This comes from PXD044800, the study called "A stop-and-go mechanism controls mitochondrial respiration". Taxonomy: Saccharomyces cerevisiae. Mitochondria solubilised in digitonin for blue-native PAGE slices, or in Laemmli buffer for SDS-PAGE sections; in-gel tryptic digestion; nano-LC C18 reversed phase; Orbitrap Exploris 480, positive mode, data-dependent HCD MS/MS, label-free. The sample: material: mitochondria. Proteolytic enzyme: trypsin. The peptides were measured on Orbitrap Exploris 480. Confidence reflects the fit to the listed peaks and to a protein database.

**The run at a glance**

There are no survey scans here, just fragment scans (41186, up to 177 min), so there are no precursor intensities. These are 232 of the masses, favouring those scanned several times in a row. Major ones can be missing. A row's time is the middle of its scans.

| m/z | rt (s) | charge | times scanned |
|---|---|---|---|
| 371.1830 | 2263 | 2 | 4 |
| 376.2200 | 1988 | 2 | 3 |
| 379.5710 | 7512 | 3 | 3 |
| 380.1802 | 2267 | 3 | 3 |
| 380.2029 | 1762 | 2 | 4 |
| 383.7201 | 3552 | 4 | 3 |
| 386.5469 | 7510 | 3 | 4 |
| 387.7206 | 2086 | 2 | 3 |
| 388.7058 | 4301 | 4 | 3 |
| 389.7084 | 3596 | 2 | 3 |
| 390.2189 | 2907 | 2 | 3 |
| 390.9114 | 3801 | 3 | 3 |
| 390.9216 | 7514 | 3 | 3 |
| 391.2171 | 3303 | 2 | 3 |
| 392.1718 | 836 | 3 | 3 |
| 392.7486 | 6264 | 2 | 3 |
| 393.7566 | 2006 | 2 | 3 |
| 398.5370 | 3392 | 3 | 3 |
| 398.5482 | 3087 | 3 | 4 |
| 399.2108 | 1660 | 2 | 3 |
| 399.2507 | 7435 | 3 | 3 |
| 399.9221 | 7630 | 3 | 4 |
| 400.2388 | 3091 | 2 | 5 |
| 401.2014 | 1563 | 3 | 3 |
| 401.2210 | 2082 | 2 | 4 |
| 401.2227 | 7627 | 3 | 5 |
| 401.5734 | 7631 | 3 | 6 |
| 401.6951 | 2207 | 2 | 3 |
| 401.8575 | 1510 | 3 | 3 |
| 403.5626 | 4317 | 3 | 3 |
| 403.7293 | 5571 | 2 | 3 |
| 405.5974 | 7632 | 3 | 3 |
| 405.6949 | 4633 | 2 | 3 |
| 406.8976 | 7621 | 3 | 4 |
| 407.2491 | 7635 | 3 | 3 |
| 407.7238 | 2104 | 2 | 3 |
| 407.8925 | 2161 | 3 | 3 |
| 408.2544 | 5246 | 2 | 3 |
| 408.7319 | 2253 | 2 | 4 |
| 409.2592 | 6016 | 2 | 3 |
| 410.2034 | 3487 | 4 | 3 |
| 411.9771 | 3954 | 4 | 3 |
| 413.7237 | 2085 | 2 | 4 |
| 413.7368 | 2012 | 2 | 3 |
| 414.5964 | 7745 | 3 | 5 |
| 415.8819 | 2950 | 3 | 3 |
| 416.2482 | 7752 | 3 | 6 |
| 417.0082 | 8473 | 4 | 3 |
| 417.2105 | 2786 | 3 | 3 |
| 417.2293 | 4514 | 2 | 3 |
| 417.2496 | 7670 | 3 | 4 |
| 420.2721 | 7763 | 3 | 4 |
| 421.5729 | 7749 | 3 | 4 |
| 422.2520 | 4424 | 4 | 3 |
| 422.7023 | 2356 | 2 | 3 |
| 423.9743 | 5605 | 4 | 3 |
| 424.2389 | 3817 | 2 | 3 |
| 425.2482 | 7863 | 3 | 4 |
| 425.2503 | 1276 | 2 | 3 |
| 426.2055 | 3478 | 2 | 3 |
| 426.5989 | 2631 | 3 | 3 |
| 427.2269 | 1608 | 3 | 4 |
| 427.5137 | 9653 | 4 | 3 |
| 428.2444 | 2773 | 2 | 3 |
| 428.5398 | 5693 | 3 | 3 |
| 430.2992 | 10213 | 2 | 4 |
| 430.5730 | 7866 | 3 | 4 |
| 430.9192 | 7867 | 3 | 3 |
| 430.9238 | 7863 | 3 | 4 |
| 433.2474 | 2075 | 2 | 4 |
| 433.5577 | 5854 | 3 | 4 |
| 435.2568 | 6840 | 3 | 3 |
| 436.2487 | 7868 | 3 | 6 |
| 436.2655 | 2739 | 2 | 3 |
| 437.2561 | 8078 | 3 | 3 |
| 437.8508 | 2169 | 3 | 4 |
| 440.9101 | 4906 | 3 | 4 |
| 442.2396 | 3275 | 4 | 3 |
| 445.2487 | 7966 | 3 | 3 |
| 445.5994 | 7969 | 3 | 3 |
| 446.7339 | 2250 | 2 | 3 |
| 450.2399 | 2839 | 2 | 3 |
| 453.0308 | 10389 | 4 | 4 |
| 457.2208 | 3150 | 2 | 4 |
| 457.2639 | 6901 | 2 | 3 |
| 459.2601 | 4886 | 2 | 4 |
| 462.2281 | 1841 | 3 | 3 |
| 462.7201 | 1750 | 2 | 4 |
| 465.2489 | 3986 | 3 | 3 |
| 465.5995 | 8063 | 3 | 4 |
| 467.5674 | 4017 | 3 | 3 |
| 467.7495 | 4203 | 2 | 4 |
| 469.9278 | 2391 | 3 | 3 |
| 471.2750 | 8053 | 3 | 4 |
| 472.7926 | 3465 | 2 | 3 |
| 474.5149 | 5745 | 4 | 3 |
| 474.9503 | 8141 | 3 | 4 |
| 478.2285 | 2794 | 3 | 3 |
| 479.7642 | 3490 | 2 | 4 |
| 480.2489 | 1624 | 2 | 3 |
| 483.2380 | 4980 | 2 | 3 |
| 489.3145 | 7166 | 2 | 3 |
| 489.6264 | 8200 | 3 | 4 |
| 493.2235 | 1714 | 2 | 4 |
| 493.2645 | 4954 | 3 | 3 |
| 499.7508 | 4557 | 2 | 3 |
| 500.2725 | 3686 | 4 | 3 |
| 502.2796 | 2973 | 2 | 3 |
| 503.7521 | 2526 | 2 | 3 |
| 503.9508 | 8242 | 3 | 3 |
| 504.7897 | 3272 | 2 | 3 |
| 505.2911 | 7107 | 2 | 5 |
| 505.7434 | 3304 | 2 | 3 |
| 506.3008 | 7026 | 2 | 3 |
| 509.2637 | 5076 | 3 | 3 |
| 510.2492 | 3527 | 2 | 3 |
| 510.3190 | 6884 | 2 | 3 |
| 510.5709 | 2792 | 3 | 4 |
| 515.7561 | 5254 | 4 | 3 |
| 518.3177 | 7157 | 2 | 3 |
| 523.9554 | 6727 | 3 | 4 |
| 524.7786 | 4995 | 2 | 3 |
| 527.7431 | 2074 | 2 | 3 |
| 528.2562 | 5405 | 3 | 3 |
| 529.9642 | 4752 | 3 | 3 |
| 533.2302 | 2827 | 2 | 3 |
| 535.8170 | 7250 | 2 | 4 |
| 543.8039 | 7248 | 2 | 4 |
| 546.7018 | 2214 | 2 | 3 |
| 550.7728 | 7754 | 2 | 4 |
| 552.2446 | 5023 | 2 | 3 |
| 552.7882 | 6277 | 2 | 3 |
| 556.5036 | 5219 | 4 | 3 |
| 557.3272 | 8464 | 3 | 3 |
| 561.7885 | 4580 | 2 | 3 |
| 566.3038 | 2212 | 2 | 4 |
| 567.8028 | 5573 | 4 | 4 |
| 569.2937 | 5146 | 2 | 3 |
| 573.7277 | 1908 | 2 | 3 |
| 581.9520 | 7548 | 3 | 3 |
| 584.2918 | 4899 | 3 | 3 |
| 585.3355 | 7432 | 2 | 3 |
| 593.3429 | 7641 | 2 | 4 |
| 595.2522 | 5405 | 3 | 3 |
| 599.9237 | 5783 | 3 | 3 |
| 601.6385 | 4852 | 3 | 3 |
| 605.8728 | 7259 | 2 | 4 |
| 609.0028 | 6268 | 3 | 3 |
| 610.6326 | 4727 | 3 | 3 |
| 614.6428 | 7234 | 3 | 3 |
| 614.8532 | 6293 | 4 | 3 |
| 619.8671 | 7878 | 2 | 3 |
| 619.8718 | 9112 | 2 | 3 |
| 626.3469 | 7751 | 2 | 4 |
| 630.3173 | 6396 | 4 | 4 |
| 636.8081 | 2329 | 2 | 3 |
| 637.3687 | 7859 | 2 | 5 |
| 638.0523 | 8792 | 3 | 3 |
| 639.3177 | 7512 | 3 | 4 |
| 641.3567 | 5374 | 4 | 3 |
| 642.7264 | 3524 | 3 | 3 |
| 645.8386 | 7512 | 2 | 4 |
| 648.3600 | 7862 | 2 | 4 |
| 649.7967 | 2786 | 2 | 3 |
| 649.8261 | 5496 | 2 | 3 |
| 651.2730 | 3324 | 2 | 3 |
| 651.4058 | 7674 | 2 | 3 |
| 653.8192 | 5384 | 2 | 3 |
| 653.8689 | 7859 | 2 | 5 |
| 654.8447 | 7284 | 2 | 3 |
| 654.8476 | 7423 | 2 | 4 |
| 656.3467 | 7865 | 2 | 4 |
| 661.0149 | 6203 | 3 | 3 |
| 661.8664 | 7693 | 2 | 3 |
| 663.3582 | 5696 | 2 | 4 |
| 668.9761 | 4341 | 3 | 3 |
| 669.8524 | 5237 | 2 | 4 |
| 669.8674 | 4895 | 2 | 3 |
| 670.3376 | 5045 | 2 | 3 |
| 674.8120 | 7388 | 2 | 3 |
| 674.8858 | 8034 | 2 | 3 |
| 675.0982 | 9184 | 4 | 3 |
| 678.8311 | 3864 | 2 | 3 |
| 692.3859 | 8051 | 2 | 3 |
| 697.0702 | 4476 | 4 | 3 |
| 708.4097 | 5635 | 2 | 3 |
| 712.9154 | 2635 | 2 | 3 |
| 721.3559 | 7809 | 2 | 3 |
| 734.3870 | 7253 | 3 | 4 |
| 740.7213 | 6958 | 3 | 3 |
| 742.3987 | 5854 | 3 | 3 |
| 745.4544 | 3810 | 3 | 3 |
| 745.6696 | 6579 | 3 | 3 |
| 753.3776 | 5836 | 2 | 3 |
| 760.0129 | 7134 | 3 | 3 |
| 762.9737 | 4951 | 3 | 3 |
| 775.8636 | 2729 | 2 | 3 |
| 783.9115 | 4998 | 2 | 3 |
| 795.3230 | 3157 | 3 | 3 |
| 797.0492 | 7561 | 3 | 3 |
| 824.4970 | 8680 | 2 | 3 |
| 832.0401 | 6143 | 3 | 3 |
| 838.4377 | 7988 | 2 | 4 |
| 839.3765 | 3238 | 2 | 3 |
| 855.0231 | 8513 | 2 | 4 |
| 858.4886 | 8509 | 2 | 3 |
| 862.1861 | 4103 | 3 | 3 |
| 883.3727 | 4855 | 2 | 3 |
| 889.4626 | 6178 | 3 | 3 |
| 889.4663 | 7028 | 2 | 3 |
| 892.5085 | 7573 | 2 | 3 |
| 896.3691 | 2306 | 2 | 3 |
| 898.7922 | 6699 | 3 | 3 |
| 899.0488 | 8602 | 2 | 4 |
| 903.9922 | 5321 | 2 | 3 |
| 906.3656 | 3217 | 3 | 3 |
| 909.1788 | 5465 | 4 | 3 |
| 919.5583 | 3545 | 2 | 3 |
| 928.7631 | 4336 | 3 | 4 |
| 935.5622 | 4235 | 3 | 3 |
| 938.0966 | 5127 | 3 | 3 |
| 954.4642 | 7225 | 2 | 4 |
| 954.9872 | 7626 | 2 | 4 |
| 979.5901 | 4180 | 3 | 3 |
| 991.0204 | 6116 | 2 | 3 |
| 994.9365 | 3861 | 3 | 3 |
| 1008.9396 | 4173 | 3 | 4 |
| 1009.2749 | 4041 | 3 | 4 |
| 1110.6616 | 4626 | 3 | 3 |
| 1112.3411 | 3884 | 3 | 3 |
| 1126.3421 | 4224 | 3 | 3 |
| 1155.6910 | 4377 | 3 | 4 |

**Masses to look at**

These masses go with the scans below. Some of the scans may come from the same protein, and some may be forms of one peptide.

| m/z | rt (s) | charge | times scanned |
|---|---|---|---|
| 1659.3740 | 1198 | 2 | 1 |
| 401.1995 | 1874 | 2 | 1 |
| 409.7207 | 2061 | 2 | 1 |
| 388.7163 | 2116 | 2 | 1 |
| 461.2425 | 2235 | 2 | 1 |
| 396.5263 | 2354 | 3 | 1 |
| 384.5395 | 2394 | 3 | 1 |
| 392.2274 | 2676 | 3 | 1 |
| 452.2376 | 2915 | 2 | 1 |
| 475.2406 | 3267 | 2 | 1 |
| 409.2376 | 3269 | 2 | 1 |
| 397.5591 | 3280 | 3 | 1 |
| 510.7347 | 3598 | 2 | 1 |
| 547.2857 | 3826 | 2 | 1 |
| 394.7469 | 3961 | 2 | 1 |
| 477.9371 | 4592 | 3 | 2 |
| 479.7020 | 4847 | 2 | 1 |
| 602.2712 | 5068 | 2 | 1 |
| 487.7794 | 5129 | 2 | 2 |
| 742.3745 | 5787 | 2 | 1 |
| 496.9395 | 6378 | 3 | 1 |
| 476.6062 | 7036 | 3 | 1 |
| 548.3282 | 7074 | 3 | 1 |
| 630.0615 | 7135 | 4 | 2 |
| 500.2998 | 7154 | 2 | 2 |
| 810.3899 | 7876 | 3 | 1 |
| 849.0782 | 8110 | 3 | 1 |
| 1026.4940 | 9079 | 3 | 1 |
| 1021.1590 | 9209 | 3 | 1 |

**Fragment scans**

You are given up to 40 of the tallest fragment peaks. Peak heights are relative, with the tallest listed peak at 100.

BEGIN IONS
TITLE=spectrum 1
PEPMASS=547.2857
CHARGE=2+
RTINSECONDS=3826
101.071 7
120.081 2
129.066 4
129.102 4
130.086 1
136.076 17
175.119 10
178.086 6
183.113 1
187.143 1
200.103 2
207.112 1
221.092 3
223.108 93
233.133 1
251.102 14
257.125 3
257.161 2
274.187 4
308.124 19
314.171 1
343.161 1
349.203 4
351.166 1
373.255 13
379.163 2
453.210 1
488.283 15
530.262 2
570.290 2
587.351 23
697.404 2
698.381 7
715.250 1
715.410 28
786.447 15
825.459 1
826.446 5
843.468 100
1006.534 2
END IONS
Peak assignments:
ion	m/z
y1 +R	175.119
y2 +V	274.187
y3 +V	373.255
y4 +D	488.283
y5 +V	587.351
y6 +Q	715.410
y7 +A	786.447
y8 +G	843.468
y9 +Y	1006.534
b2 +SY	251.102
b3 +G	308.124
b4 +A	379.163
y2-NH3	257.161
y6-H2O	697.404
y6-NH3	698.381
y6-H2O++	349.203
y8-H2O	825.459
y8-NH3	826.446
a2	223.108
a4	351.166
int(GA)	129.066
int(AQ)	200.103
int(YG)	221.092
int(GAQ)	257.125
int(VDV)	314.171
int(QVD)	343.161
imm. Q	101.071
imm. Y	136.076
Call: SYGAQVDVVR
Assignment confidence: firm

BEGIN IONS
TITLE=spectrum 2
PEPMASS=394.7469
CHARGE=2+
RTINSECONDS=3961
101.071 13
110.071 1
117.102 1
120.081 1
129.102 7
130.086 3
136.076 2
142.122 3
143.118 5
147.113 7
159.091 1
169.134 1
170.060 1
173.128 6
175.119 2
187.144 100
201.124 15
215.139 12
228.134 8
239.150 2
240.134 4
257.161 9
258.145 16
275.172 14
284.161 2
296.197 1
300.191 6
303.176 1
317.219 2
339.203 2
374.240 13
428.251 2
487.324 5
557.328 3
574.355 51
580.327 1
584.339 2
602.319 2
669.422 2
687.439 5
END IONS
Peak assignments:
ion	m/z
y1 +K	147.113
y2 +Q	275.172
y3 +V	374.240
y4 +L	487.324
y5 +S	574.355
y6 +L	687.439
b2 +TL	215.139
y1-H2O	129.102
y1-NH3	130.086
y2-H2O	257.161
y2-NH3	258.145
y5-NH3	557.328
b3-H2O	284.161
a2	187.144
int(LS-CO)	173.128
int(LS)	201.124
int(VQ)	228.134
int(SLV)	300.191
int(SLVQ)	428.251
imm. Q	101.071
Call: TLSLVQK
Assignment confidence: firm

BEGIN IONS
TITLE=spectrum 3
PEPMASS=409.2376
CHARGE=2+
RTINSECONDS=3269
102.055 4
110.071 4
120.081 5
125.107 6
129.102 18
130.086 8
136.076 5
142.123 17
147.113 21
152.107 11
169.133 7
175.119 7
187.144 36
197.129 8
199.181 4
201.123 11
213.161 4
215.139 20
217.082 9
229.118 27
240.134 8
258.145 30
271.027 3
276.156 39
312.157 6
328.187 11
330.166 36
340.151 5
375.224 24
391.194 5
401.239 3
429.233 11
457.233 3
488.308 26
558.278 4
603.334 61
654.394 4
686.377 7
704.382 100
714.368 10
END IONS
Peak assignments:
ion	m/z
y1 +K	147.113
y3 +EV	375.224
y4 +L	488.308
y5 +D	603.334
b2 +TI	215.139
b3 +D	330.166
y1-H2O	129.102
y1-NH3	130.086
b2-H2O	197.129
b3-H2O	312.157
a2	187.144
imm. E	102.055
Call: TIDLEVK
Assignment confidence: tentative
Other contenders: TLDVLEK (speculative)
The evidence is split between these peptides.

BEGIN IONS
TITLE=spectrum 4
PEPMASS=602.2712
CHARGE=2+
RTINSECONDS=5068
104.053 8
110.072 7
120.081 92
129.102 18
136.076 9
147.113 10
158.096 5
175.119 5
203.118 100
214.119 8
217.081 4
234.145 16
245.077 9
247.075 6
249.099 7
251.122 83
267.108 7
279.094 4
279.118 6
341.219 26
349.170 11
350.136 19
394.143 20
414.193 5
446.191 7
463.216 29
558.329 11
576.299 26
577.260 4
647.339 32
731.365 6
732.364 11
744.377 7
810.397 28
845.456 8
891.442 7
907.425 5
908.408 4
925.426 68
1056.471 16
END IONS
Peak assignments:
ion	m/z
y1 +K	147.113
y2 +S	234.145
y3 +D	349.170
y4 +N	463.216
y5 +L	576.299
y6 +A	647.339
y7 +Y	810.397
y8 +D	925.426
y9 +M	1056.471
b2 +FM	279.118
b3 +D	394.143
y1-H2O	129.102
y4-NH3	446.191
y8-H2O	907.425
y8-NH3	908.408
a2	251.122
int(MD)	247.075
int(DYA)	350.136
imm. M	104.053
imm. F	120.081
imm. Y	136.076
Call: FMDYALNDSK
Assignment confidence: firm

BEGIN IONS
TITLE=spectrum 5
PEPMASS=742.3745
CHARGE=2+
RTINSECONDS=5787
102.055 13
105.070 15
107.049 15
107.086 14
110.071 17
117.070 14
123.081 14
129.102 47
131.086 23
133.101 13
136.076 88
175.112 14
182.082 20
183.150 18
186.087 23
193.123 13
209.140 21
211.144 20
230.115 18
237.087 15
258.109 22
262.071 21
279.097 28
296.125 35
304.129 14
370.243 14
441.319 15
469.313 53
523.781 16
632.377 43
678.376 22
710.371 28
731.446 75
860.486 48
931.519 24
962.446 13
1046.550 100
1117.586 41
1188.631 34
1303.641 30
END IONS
Peak assignments:
ion	m/z
y1 +Y	182.082
y2 +N	296.125
b4	370.243
b5 +V	469.313
b6 +Y	632.377
b7 +V	731.446
b8 +E	860.486
b9 +A	931.519
b10 +D	1046.550
b10++	523.781
b11 +A	1117.586
b12 +A	1188.631
y2-NH3	279.097
a5	441.319
int(AN)	186.087
int(ADA)	258.109
imm. E	102.055
imm. Y	136.076
Call: KGALVYVEADAANY
Assignment confidence: firm

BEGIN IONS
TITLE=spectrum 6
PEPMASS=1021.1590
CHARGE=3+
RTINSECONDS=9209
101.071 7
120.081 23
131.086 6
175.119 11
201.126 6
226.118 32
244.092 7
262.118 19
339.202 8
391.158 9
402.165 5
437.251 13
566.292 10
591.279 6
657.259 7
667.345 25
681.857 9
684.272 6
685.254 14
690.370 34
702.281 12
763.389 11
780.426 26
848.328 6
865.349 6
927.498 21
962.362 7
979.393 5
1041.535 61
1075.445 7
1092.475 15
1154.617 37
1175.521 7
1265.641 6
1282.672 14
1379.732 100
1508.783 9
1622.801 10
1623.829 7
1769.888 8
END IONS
Peak assignments:
ion	m/z
y1 +R	175.119
y3 +YV	437.251
y4 +E	566.292
y5 +T	667.345
y6 +L	780.426
y7 +F	927.498
y8 +N	1041.535
y9 +I	1154.617
y10 +Q	1282.672
y11 +P	1379.732
y11++	690.370
y12 +E	1508.783
y13 +N	1622.801
y14 +F	1769.888
b4	402.165
b6 +NW	702.281
b7 +Y	865.349
b8 +N	979.393
b9 +I	1092.475
y6-NH3	763.389
y10-NH3	1265.641
y11-NH3++	681.857
b6-H2O	684.272
b6-NH3	685.254
b7-NH3	848.328
b8-NH3	962.362
b9-NH3	1075.445
b10-H2O	1175.521
int(TV)	201.126
int(PQ)	226.118
int(NE)	244.092
int(FN)	262.118
int(PQI)	339.202
int(FNE)	391.158
imm. Q	101.071
imm. F	120.081
Call: DGQTNWYNITVFNEPQINFLTEYVR
Assignment confidence: firm

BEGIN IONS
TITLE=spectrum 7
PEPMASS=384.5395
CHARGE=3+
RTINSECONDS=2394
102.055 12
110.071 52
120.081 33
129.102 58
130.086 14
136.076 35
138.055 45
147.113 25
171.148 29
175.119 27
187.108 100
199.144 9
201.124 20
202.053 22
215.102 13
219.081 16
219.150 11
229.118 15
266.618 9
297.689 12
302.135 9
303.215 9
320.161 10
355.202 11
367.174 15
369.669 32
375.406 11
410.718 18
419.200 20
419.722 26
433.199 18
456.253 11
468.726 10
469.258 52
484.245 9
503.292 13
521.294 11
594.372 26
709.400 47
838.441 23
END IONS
Peak assignments:
ion	m/z
y1 +R	175.119
y2 +K	303.215
y4 +YK	594.372
y4++	297.689
y5 +D	709.400
y5++	355.202
y6 +E	838.441
y6++	419.722
y7++ +V	469.258
b2 +DV	215.102
y6-H2O++	410.718
a2	187.108
int(VV-CO)	171.148
int(VV)	199.144
int(VE-CO)	201.124
int(VE)	229.118
imm. E	102.055
imm. Y	136.076
Call: DVVEDYKKR
Assignment confidence: firm

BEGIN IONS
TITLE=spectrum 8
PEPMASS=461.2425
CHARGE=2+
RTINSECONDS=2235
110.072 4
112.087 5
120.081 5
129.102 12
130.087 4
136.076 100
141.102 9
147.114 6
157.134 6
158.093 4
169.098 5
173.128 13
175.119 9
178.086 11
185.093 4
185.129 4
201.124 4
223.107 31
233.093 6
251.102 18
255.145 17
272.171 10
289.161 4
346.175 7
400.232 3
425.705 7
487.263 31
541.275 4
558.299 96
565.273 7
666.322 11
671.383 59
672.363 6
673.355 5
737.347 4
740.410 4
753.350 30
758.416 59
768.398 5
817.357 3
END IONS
Peak assignments:
ion	m/z
y1 +R	175.119
y2 +P	272.171
y3 +Q	400.232
y4 +S	487.263
y5 +A	558.299
y6 +I	671.383
y7 +S	758.416
b2 +YS	251.102
y1-NH3	158.093
y2-NH3	255.145
y5-NH3	541.275
y7-H2O	740.410
b2-H2O	233.093
b3-H2O	346.175
a2	223.107
int(IA-CO)	157.134
int(SI-CO)	173.128
int(IA)	185.129
int(SI)	201.124
imm. R-NH3	112.087
imm. Y	136.076
Call: YSIASQPR
Assignment confidence: firm

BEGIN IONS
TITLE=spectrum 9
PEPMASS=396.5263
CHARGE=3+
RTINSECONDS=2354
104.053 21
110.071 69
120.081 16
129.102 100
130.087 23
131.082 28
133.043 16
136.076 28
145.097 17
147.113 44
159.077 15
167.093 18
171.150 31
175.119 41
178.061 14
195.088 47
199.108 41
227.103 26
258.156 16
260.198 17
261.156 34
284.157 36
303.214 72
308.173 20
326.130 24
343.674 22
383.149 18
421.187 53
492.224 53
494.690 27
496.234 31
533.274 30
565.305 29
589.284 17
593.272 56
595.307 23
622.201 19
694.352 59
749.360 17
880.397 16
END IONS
Peak assignments:
ion	m/z
y1 +K	147.113
y2 +N	261.156
y2++	131.082
y3 +C[Carbamidomethyl]	421.187
y4 +A	492.224
y5 +T	593.272
y7 +GV	749.360
y8 +M	880.397
b3 +IGH	308.173
b5 +MG	496.234
b6 +V	595.307
y1-H2O	129.102
y1-NH3	130.087
int(GHM)	326.130
int(GHMG)	383.149
imm. M	104.053
imm. H	110.071
imm. C(cam)	133.043
Call: IGHMGVTAC[Carbamidomethyl]NK
Assignment confidence: firm

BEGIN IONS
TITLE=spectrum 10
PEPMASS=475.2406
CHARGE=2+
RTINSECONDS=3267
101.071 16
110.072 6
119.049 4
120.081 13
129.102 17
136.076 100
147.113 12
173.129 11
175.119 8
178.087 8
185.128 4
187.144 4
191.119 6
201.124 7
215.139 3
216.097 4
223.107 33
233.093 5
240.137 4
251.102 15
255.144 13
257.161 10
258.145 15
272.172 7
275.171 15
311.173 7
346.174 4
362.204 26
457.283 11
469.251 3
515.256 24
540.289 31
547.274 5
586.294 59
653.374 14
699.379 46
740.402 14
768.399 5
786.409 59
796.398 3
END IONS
Against scan 8, the neutral mass is about 28.00 Da heavier. The peaks in common include that scan's b2, y1 and y2. Shifted by that mass: that scan's y4 to 515.256, y5 to 586.294, y6 to 699.379, y7 to 786.409.
Peak assignments:
ion	m/z
y1 +R	175.119
y2 +P	272.172
y4 +S[Formyl]Q	515.256
y5 +A	586.294
y6 +I	699.379
y7 +S	786.409
b2 +YS	251.102
y2-NH3	255.144
y7-H2O	768.399
b2-H2O	233.093
b3-H2O	346.174
a2	223.107
int(SI-CO)	173.129
int(IA)	185.128
int(SI)	201.124
imm. Q	101.071
imm. Y	136.076
Call: YSIAS[Formyl]QPR
Assignment confidence: good

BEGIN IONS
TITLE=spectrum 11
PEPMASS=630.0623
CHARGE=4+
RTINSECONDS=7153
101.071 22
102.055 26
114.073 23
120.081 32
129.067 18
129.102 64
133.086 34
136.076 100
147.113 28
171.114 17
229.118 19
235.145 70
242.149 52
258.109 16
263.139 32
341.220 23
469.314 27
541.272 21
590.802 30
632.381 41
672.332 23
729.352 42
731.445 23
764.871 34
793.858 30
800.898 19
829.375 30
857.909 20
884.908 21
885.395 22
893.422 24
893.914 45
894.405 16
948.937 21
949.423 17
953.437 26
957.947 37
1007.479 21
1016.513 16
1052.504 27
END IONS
Peak assignments: -
Call: no reliable match

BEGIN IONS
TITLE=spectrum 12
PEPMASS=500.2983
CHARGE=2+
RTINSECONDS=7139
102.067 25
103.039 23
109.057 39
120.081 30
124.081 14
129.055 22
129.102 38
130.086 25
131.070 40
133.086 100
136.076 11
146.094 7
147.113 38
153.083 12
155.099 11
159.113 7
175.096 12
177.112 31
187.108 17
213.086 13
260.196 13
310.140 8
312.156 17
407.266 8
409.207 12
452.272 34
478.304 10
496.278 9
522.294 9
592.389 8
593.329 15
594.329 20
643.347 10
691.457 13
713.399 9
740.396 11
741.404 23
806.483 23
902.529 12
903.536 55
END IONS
Peak assignments:
ion	m/z
y1 +K	147.113
y2 +L	260.196
y3 +F	407.266
y4 +A	478.304
y8	902.529
b3 +PPD	310.140
b4 +V	409.207
b5 +I	522.294
b6 +A	593.329
b7 +F	740.396
y1-H2O	129.102
y1-NH3	130.086
int(PDV)	312.156
int(PDVIA)	496.278
int(PDVIAF)	643.347
imm. F	120.081
Call: PPDVIAFLK
Assignment confidence: firm

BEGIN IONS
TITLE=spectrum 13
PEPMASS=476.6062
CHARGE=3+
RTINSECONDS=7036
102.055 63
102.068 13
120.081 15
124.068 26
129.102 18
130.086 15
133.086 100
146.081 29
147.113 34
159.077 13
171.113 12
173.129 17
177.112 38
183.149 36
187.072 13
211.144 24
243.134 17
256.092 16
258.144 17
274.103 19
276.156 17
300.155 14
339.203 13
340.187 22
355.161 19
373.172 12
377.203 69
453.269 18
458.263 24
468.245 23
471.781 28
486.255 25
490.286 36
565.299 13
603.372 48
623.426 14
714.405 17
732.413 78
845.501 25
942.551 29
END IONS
Peak assignments:
ion	m/z
y1 +K	147.113
y2 +E	276.156
y3 +T	377.203
y4 +I	490.286
y5 +L	603.372
y6 +E	732.413
y7 +L	845.501
y8 +P	942.551
y8++	471.781
b2 +IG	171.113
b3 +E	300.155
b5 +SV	486.255
y1-H2O	129.102
y1-NH3	130.086
y2-H2O	258.144
y6-H2O	714.405
b5-H2O	468.245
b6-H2O	565.299
a5	458.263
int(GE-CO)	159.077
int(PL-CO)	183.149
int(GE)	187.072
int(PL)	211.144
int(LE)	243.134
int(GES-H2O)	256.092
int(GES)	274.103
int(PLE)	340.187
int(GESV)	373.172
int(PLEL)	453.269
imm. E	102.055
Call: IGESVPLELITEK
Assignment confidence: firm

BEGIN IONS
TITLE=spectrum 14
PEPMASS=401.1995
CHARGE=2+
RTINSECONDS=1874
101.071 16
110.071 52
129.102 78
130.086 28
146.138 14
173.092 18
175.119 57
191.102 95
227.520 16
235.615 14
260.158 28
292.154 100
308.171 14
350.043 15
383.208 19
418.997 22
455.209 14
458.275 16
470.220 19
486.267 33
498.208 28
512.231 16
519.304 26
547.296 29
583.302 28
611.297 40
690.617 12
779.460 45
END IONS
Peak assignments:
ion	m/z
y2 +TA	191.102
b3 +IGH	308.171
b4 +M[Oxidation]	455.209
b5 +G	512.231
b6 +V	611.297
y2-H2O	173.092
b6-CH4SO	547.296
a6	583.302
imm. H	110.071
Call: IGHM[Oxidation]GVTA
Assignment confidence: firm

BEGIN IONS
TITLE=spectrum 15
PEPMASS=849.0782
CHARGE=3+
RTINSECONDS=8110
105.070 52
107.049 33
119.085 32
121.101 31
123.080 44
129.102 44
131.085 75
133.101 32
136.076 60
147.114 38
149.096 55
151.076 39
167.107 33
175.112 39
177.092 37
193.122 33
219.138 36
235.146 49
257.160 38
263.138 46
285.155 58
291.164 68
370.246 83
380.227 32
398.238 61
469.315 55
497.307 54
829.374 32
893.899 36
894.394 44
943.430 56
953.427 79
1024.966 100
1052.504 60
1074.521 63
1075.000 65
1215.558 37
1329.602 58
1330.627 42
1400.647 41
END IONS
Peak assignments:
ion	m/z
y1 +K	147.114
y3 +GS	291.164
y8	953.427
y9 +V	1052.504
y10 +Y	1215.558
y11 +N	1329.602
y12 +A	1400.647
y15++ +ADA	829.374
y16++ +E	893.899
y17++ +V	943.430
y18++ +Y	1024.966
b3 +K[Formyl]GA	285.155
b4 +L	398.238
b5 +V	497.307
b7++ +YV	380.227
a1	129.102
a3	257.160
a4	370.246
a5	469.315
int(VY-CO)	235.146
int(VY)	263.138
imm. Y	136.076
y16++ isotope	894.394
Call: K[Formyl]GALVYVEADAANYVFERDDGSK
Assignment confidence: tentative
Other contenders: [Formyl]-KGALVYVEADAANYVFERDDGSK (speculative)
These differ only in where the modification sits.

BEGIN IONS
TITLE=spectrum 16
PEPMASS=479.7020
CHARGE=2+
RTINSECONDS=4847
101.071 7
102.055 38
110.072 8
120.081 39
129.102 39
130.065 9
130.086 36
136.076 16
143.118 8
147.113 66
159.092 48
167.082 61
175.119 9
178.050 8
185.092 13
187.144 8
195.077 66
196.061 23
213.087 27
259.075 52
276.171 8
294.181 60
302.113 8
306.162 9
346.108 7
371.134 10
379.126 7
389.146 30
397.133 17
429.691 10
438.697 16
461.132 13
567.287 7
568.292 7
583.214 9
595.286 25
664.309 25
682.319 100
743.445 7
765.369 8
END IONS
Peak assignments:
ion	m/z
y1 +K	147.113
y2 +F	294.181
y4 +DW	595.286
y5 +S	682.319
y1-H2O	129.102
y1-NH3	130.086
y2-H2O	276.171
y5-H2O	664.309
b2-CH4SO	213.087
b2-H2O	259.075
b3-H2O	346.108
b4-H2O	461.132
a1	102.055
int(DW)	302.113
int(SDW-H2O)	371.134
int(SDW)	389.146
imm. F	120.081
imm. W	159.092
Call: EM[Oxidation]SDWFK
Assignment confidence: firm

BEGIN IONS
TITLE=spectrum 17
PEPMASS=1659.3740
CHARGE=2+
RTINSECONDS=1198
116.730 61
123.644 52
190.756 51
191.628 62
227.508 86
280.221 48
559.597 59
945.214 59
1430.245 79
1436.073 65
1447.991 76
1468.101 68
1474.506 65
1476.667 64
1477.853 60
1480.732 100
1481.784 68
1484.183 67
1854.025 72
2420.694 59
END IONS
Peak assignments: -
Call: no peptide assigned

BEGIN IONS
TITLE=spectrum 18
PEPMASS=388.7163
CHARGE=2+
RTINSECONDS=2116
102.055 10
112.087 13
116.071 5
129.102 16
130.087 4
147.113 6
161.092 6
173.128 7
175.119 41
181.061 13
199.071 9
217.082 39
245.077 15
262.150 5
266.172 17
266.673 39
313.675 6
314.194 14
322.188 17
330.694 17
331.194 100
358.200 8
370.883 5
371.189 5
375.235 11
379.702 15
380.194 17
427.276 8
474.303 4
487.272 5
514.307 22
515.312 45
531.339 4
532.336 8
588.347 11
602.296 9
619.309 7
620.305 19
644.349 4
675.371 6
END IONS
Peak assignments:
ion	m/z
y1 +R	175.119
y2 +S	262.150
y3 +L	375.235
y4 +V	474.303
y5 +N	588.347
y6 +S	675.371
a2	161.092
imm. R-NH3	112.087
Call: TSNVLSR
Assignment confidence: good

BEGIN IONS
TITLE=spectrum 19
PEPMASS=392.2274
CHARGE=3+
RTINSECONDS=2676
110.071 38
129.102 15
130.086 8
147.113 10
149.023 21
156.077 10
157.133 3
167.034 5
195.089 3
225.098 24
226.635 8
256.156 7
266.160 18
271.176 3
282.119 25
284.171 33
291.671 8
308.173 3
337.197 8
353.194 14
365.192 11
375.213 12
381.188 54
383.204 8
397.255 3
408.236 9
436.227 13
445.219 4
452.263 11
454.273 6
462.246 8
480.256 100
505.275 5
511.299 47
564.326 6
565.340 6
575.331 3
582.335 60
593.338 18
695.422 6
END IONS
Peak assignments:
ion	m/z
y1 +K	147.113
y2 +H	284.171
y3 +I	397.255
y4 +G	454.273
y5 +G	511.299
y5++	256.156
y6 +A	582.335
y6++	291.671
y7 +I	695.422
b2 +SH	225.098
b3 +G	282.119
b4 +V	381.188
b5 +V	480.256
b6 +I	593.338
y1-H2O	129.102
y1-NH3	130.086
y2-H2O	266.160
b5-H2O	462.246
b6-H2O	575.331
a4	353.194
a5	452.263
int(HG)	195.089
int(GIH)	308.173
int(GGIH)	365.192
imm. H	110.071
Call: SHGVVIAGGIHK
Assignment confidence: firm

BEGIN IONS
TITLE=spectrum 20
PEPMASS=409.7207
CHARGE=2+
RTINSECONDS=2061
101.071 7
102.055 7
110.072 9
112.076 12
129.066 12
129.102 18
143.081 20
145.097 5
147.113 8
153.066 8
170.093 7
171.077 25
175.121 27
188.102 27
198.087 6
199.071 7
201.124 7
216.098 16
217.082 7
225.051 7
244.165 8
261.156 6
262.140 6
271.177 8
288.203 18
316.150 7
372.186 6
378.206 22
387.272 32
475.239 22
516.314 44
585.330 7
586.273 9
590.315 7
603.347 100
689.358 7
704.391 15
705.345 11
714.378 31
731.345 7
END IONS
Peak assignments:
ion	m/z
y1 +R	175.121
y2 +L	288.203
y3 +V	387.272
y4 +E	516.314
y5 +S	603.347
y6 +T	704.391
b2 +NT	216.098
y2-NH3	271.177
y5-H2O	585.330
b2-H2O	198.087
b2-NH3	199.071
a2	188.102
int(SE)	217.082
int(SEV)	316.150
imm. E	102.055
Call: NTSEVLR
Assignment confidence: firm

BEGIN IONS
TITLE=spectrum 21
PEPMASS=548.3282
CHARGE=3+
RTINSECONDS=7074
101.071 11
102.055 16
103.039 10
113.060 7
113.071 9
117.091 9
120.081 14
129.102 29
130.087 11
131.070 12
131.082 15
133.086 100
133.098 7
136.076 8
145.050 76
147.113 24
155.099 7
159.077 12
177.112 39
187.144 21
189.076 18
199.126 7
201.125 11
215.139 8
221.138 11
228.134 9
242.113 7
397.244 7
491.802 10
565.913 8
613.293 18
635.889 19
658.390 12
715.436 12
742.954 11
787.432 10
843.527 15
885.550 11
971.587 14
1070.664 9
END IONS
Peak assignments:
ion	m/z
y1 +K	147.113
y3++ +LL	187.144
y6 +DIN	715.436
y7 +K	843.527
y8 +Q	971.587
y9 +V	1070.664
y11++ +SL	635.889
y13++ +TL	742.954
b2 +GT	159.077
y1-H2O	129.102
y1-NH3	130.087
b3-H2O	242.113
a2	131.082
imm. Q	101.071
Call: GTTLSLVQKDINLLK
Assignment confidence: firm

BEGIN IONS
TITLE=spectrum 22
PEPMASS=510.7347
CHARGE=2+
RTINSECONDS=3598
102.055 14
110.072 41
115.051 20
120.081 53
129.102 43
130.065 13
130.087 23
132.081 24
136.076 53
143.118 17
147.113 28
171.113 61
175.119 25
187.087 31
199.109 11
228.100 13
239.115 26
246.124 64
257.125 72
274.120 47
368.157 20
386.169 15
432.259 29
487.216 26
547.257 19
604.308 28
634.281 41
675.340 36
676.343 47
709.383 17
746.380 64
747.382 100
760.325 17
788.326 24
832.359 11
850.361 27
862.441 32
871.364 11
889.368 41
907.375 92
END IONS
Peak assignments:
ion	m/z
y2 +HT	257.125
y3 +E	386.169
y4 +T	487.216
y5 +F	634.281
y7 +SE	850.361
y8 +G	907.375
b2 +IG	171.113
y1-H2O	102.055
y2-H2O	239.115
y3-H2O	368.157
y7-H2O	832.359
y8-H2O	889.368
a2	143.118
imm. H	110.072
imm. F	120.081
Call: IGSEFTEHT
Assignment confidence: firm

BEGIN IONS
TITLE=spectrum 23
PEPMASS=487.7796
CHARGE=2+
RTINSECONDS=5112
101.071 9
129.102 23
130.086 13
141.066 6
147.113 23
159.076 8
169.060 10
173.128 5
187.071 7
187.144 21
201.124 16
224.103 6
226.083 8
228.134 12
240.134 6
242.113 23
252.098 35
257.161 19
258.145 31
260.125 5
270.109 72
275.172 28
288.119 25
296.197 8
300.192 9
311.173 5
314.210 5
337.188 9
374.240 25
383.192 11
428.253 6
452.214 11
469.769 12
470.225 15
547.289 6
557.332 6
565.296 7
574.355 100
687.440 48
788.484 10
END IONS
Compared with scan 2, the neutral mass is about 186.07 Da heavier. The peaks in common include scan 2's y1, y2, y3, y5 and y6.
Peak assignments:
ion	m/z
y1 +K	147.113
y2 +Q	275.172
y3 +V	374.240
y5 +SL	574.355
y6 +L	687.440
y7 +T	788.484
b2 +[Formyl]-GT	187.071
b3 +T	288.119
y1-H2O	129.102
y1-NH3	130.086
y2-H2O	257.161
y2-NH3	258.145
y5-NH3	557.332
b2-H2O	169.060
b3-H2O	270.109
b4-H2O	383.192
b5-H2O	470.225
a2	159.076
a3	260.125
int(LS-CO)	173.128
int(LS)	201.124
int(VQ)	228.134
int(LSL-H2O)	296.197
int(SLV)	300.192
int(LSL)	314.210
int(SLVQ)	428.253
imm. Q	101.071
Call: [Formyl]-GTTLSLVQK
Assignment confidence: good

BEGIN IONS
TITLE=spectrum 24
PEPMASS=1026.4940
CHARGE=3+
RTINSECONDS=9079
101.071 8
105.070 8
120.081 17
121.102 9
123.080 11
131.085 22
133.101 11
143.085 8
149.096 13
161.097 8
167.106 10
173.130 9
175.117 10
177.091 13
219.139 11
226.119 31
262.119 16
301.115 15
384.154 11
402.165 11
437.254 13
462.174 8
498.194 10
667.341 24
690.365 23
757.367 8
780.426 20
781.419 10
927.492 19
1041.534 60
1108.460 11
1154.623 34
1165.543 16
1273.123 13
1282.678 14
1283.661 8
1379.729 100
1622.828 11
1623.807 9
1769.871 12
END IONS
Relative to scan 6, the neutral mass is about 16.00 Da heavier. Shared peaks include that scan's y7, y8, y9, y10, y11, y11++, y13 and y14. Shifted by that mass: scan 6's b9 to 1108.460.
Peak assignments:
ion	m/z
y1 +R	175.117
y3 +YV	437.254
y5 +TE	667.341
y6 +L	780.426
y7 +F	927.492
y8 +N	1041.534
y9 +I	1154.623
y10 +Q	1282.678
y11 +P	1379.729
y11++	690.365
y13 +NE	1622.828
y14 +F	1769.871
b3 +DGQ	301.115
b4 +T	402.165
b9	1108.460
y20-NH3++	1273.123
b4-H2O	384.154
b5-H2O	498.194
int(PQ)	226.119
int(FN)	262.119
imm. Q	101.071
imm. F	120.081
Call: DGQTNW[Oxidation]YNITVFNEPQINFLTEYVR
Assignment confidence: tentative

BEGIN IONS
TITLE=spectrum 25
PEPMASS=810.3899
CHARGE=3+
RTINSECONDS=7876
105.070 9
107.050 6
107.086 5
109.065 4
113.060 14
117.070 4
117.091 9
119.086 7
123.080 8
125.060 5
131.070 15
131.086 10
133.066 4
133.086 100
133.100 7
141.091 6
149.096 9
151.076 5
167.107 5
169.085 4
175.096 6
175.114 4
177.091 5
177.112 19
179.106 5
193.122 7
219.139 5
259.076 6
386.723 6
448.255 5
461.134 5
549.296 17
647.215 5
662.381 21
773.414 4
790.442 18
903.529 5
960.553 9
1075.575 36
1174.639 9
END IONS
Peak assignments:
ion	m/z
y4	448.255
y5 +T	549.296
y6 +L	662.381
y7 +Q	790.442
y8 +L	903.529
y9 +G	960.553
y10 +N[Deamidated]	1075.575
y11 +V	1174.639
y7-NH3	773.414
y7-H2O++	386.723
b2-H2O	259.076
b4-H2O	461.134
b5-H2O	647.215
Call: EM[Oxidation]SDWFKDSLVN[Deamidated]GLQLTSVSR
Assignment confidence: good

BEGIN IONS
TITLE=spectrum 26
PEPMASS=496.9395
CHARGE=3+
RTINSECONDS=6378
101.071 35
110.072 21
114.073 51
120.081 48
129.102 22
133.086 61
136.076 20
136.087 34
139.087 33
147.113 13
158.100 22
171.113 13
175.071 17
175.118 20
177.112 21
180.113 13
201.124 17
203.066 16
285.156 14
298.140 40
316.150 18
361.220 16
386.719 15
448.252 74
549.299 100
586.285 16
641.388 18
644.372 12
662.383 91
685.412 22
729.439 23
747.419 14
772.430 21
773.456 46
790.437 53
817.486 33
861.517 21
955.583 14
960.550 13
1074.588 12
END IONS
Against scan 25, this peptide measures about 940.35 Da lighter. Recurring here: that scan's y4, y5, y6, y7 and y9.
Peak assignments:
ion	m/z
y1 +R	175.118
y3 +VS	361.220
y4 +S	448.252
y5 +T	549.299
y6 +L	662.383
y7 +Q	790.437
y9 +GL	960.550
y10 +N	1074.588
b2 +DS	203.066
b3 +L	316.150
b6 +VNG	586.285
y6-H2O	644.372
y7-H2O	772.430
y7-H2O++	386.719
b3-H2O	298.140
a2	175.071
int(GL)	171.113
int(SL)	201.124
int(NGL)	285.156
imm. Q	101.071
Call: DSLVNGLQLTSVSR
Assignment confidence: firm

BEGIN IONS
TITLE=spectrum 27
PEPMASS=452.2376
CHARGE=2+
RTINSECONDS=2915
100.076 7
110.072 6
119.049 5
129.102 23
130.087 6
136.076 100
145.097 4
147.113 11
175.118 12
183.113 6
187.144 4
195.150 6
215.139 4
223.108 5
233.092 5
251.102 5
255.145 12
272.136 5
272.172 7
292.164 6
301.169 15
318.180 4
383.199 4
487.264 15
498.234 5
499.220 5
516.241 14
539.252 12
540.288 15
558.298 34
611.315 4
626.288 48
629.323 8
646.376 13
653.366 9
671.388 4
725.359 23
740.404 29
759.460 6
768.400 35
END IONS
Relative to scan 8, this peptide measures about 18.01 Da lighter. Recurring here: that scan's y1, y2, y4, y5 and y6. Moved by the same mass: that scan's b2 to 233.092, y7 to 740.404.
Peak assignments:
ion	m/z
y1 +R	175.118
y2 +P	272.172
y4 +SQ	487.264
y5 +A	558.298
y6 +I	671.388
y7 +S[Dehydrated]	740.404
b2 +YS[Dehydrated]	233.092
y2-NH3	255.145
y3-NH3	383.199
y5-H2O	540.288
y6-H2O	653.366
a3	318.180
int(S[Dehydrated]I)	183.113
imm. Y	136.076
Call: YS[Dehydrated]IASQPR
Assignment confidence: fair

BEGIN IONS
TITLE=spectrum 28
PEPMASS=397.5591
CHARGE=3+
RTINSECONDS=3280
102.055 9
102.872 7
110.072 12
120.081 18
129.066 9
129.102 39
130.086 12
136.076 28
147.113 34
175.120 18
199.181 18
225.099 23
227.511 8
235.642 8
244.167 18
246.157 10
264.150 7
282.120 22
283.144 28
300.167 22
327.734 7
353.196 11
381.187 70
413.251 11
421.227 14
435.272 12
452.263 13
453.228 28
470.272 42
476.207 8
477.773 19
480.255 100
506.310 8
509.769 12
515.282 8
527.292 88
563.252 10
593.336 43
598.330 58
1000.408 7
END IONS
Compared with scan 19, the neutral mass is about 16.00 Da heavier. Shared peaks include scan 19's b2, b3, b4, b5, b6 and y1. Moved by the same mass, divided by the ion's charge: scan 19's y2 to 300.167, y3 to 413.251, y4 to 470.272, y5 to 527.292, y5++ to 264.150.
Peak assignments:
ion	m/z
y1 +K	147.113
y2 +H[Oxidation]	300.167
y3 +I	413.251
y4 +G	470.272
y4++	235.642
y5 +G	527.292
y5++	264.150
y6 +A	598.330
b2 +SH	225.099
b3 +G	282.120
b4 +V	381.187
b5 +V	480.255
b6 +I	593.336
y1-H2O	129.102
y1-NH3	130.086
y2-NH3	283.144
y4-H2O	452.263
a4	353.196
int(AG)	129.066
imm. H	110.072
Call: SHGVVIAGGIH[Oxidation]K
Assignment confidence: good

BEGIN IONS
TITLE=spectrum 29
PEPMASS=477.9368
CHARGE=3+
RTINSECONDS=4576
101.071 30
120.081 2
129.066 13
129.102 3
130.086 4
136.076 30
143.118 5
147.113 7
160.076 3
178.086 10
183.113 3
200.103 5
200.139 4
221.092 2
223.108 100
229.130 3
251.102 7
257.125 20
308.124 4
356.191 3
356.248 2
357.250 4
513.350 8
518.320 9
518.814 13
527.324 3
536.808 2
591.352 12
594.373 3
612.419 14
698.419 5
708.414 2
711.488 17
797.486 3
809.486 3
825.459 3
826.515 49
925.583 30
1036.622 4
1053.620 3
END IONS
Against scan 1, the neutral mass is about 338.23 Da heavier. The peaks in common include scan 1's b2 and b3. Moved by the same mass: scan 1's y1 to 513.350 (y4 here), y2 to 612.419 (y5 here), y3 to 711.488 (y6 here), y4 to 826.515 (y7 here), y5 to 925.583 (y8 here).
Peak assignments:
ion	m/z
y1 +K	147.113
y3 +PL	357.250
y4 +R	513.350
y5 +V	612.419
y6 +V	711.488
y6++	356.248
y7 +D	826.515
y8 +V	925.583
y9++ +Q	527.324
y11++ +GA	591.352
b2 +SY	251.102
b3 +G	308.124
y1-H2O	129.102
y1-NH3	130.086
y7-NH3	809.486
y9-NH3	1036.622
y9-H2O++	518.320
y9-NH3++	518.814
a2	223.108
int(GA)	129.066
int(AQ)	200.103
int(YG)	221.092
int(GAQ)	257.125
int(GAQV)	356.191
imm. Q	101.071
imm. Y	136.076
Call: SYGAQVDVVRPLK
Assignment confidence: firm

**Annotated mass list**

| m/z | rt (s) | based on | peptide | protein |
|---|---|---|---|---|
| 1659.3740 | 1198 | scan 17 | unknown | - |
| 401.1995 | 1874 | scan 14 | IGHM[Oxidation]GVTA | AGX1 |
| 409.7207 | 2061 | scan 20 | NTSEVLR | PRX1 |
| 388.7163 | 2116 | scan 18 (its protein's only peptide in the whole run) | TSNVLSR | YBR230W-A (rests on one peptide) |
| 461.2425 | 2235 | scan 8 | YSIASQPR | RIM1 |
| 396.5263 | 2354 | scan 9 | IGHMGVTAC[Carbamidomethyl]NK | AGX1 |
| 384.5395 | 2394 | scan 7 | DVVEDYKKR | - |
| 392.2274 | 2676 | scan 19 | SHGVVIAGGIHK | AGX1 |
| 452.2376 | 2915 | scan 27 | YS[Dehydrated]IASQPR (uncertain) | RIM1, if the peptide is right |
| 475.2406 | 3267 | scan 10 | YSIAS[Formyl]QPR | RIM1 |
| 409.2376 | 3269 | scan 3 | TIDLEVK (only a guess) | AFG3, if the peptide is right |
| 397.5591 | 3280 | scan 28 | SHGVVIAGGIH[Oxidation]K | AGX1 |
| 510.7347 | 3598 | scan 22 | IGSEFTEHT | RIM1 |
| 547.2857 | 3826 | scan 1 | SYGAQVDVVR | AGX1 |
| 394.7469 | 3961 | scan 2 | TLSLVQK | RIM1 (or a close relative) |
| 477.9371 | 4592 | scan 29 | SYGAQVDVVRPLK | AGX1 |
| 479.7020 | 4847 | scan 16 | EM[Oxidation]SDWFK | AGX1 |
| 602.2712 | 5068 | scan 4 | FMDYALNDSK | AGX1 |
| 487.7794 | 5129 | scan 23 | [Formyl]-GTTLSLVQK | RIM1 |
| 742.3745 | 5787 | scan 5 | KGALVYVEADAANY | RIM1 |
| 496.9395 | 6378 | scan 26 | DSLVNGLQLTSVSR | AGX1 |
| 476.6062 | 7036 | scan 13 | IGESVPLELITEK | AGX1 |
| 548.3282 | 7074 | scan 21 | GTTLSLVQKDINLLK | RIM1 |
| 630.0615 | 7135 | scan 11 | unknown | - |
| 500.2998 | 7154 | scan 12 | PPDVIAFLK | AGX1 |
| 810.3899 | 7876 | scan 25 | EM[Oxidation]SDWFKDSLVN[Deamidated]GLQLTSVSR | AGX1 |
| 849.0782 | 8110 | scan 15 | K[Formyl]GALVYVEADAANYVFERDDGSK (site uncertain) | RIM1 |
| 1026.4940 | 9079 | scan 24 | DGQTNW[Oxidation]YNITVFNEPQINFLTEYVR (uncertain) | RIM1, if the peptide is right |
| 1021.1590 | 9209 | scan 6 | DGQTNWYNITVFNEPQINFLTEYVR | RIM1 |

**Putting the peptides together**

- Scans 1, 4, 9, 12, 13, 14, 16, 19, 25, 26, 28 and 29: 11 peptides of Alanine--glyoxylate aminotransferase 1 (AGX1, P43567). These scans cover residues 107-132, 218-227, 288-308, 326-346 and 355-365 of its 385 residues.
- Scans 2, 5, 6, 8, 10, 15, 21, 22 and 23: 8 peptides of Single-stranded DNA-binding protein RIM1, mitochondrial (RIM1, P32445). These scans cover residues 28-36, 46-53 and 55-117 of its 135 residues. 1 of the peptides could also come from a close relative. Scans 24 and 27 may belong here too.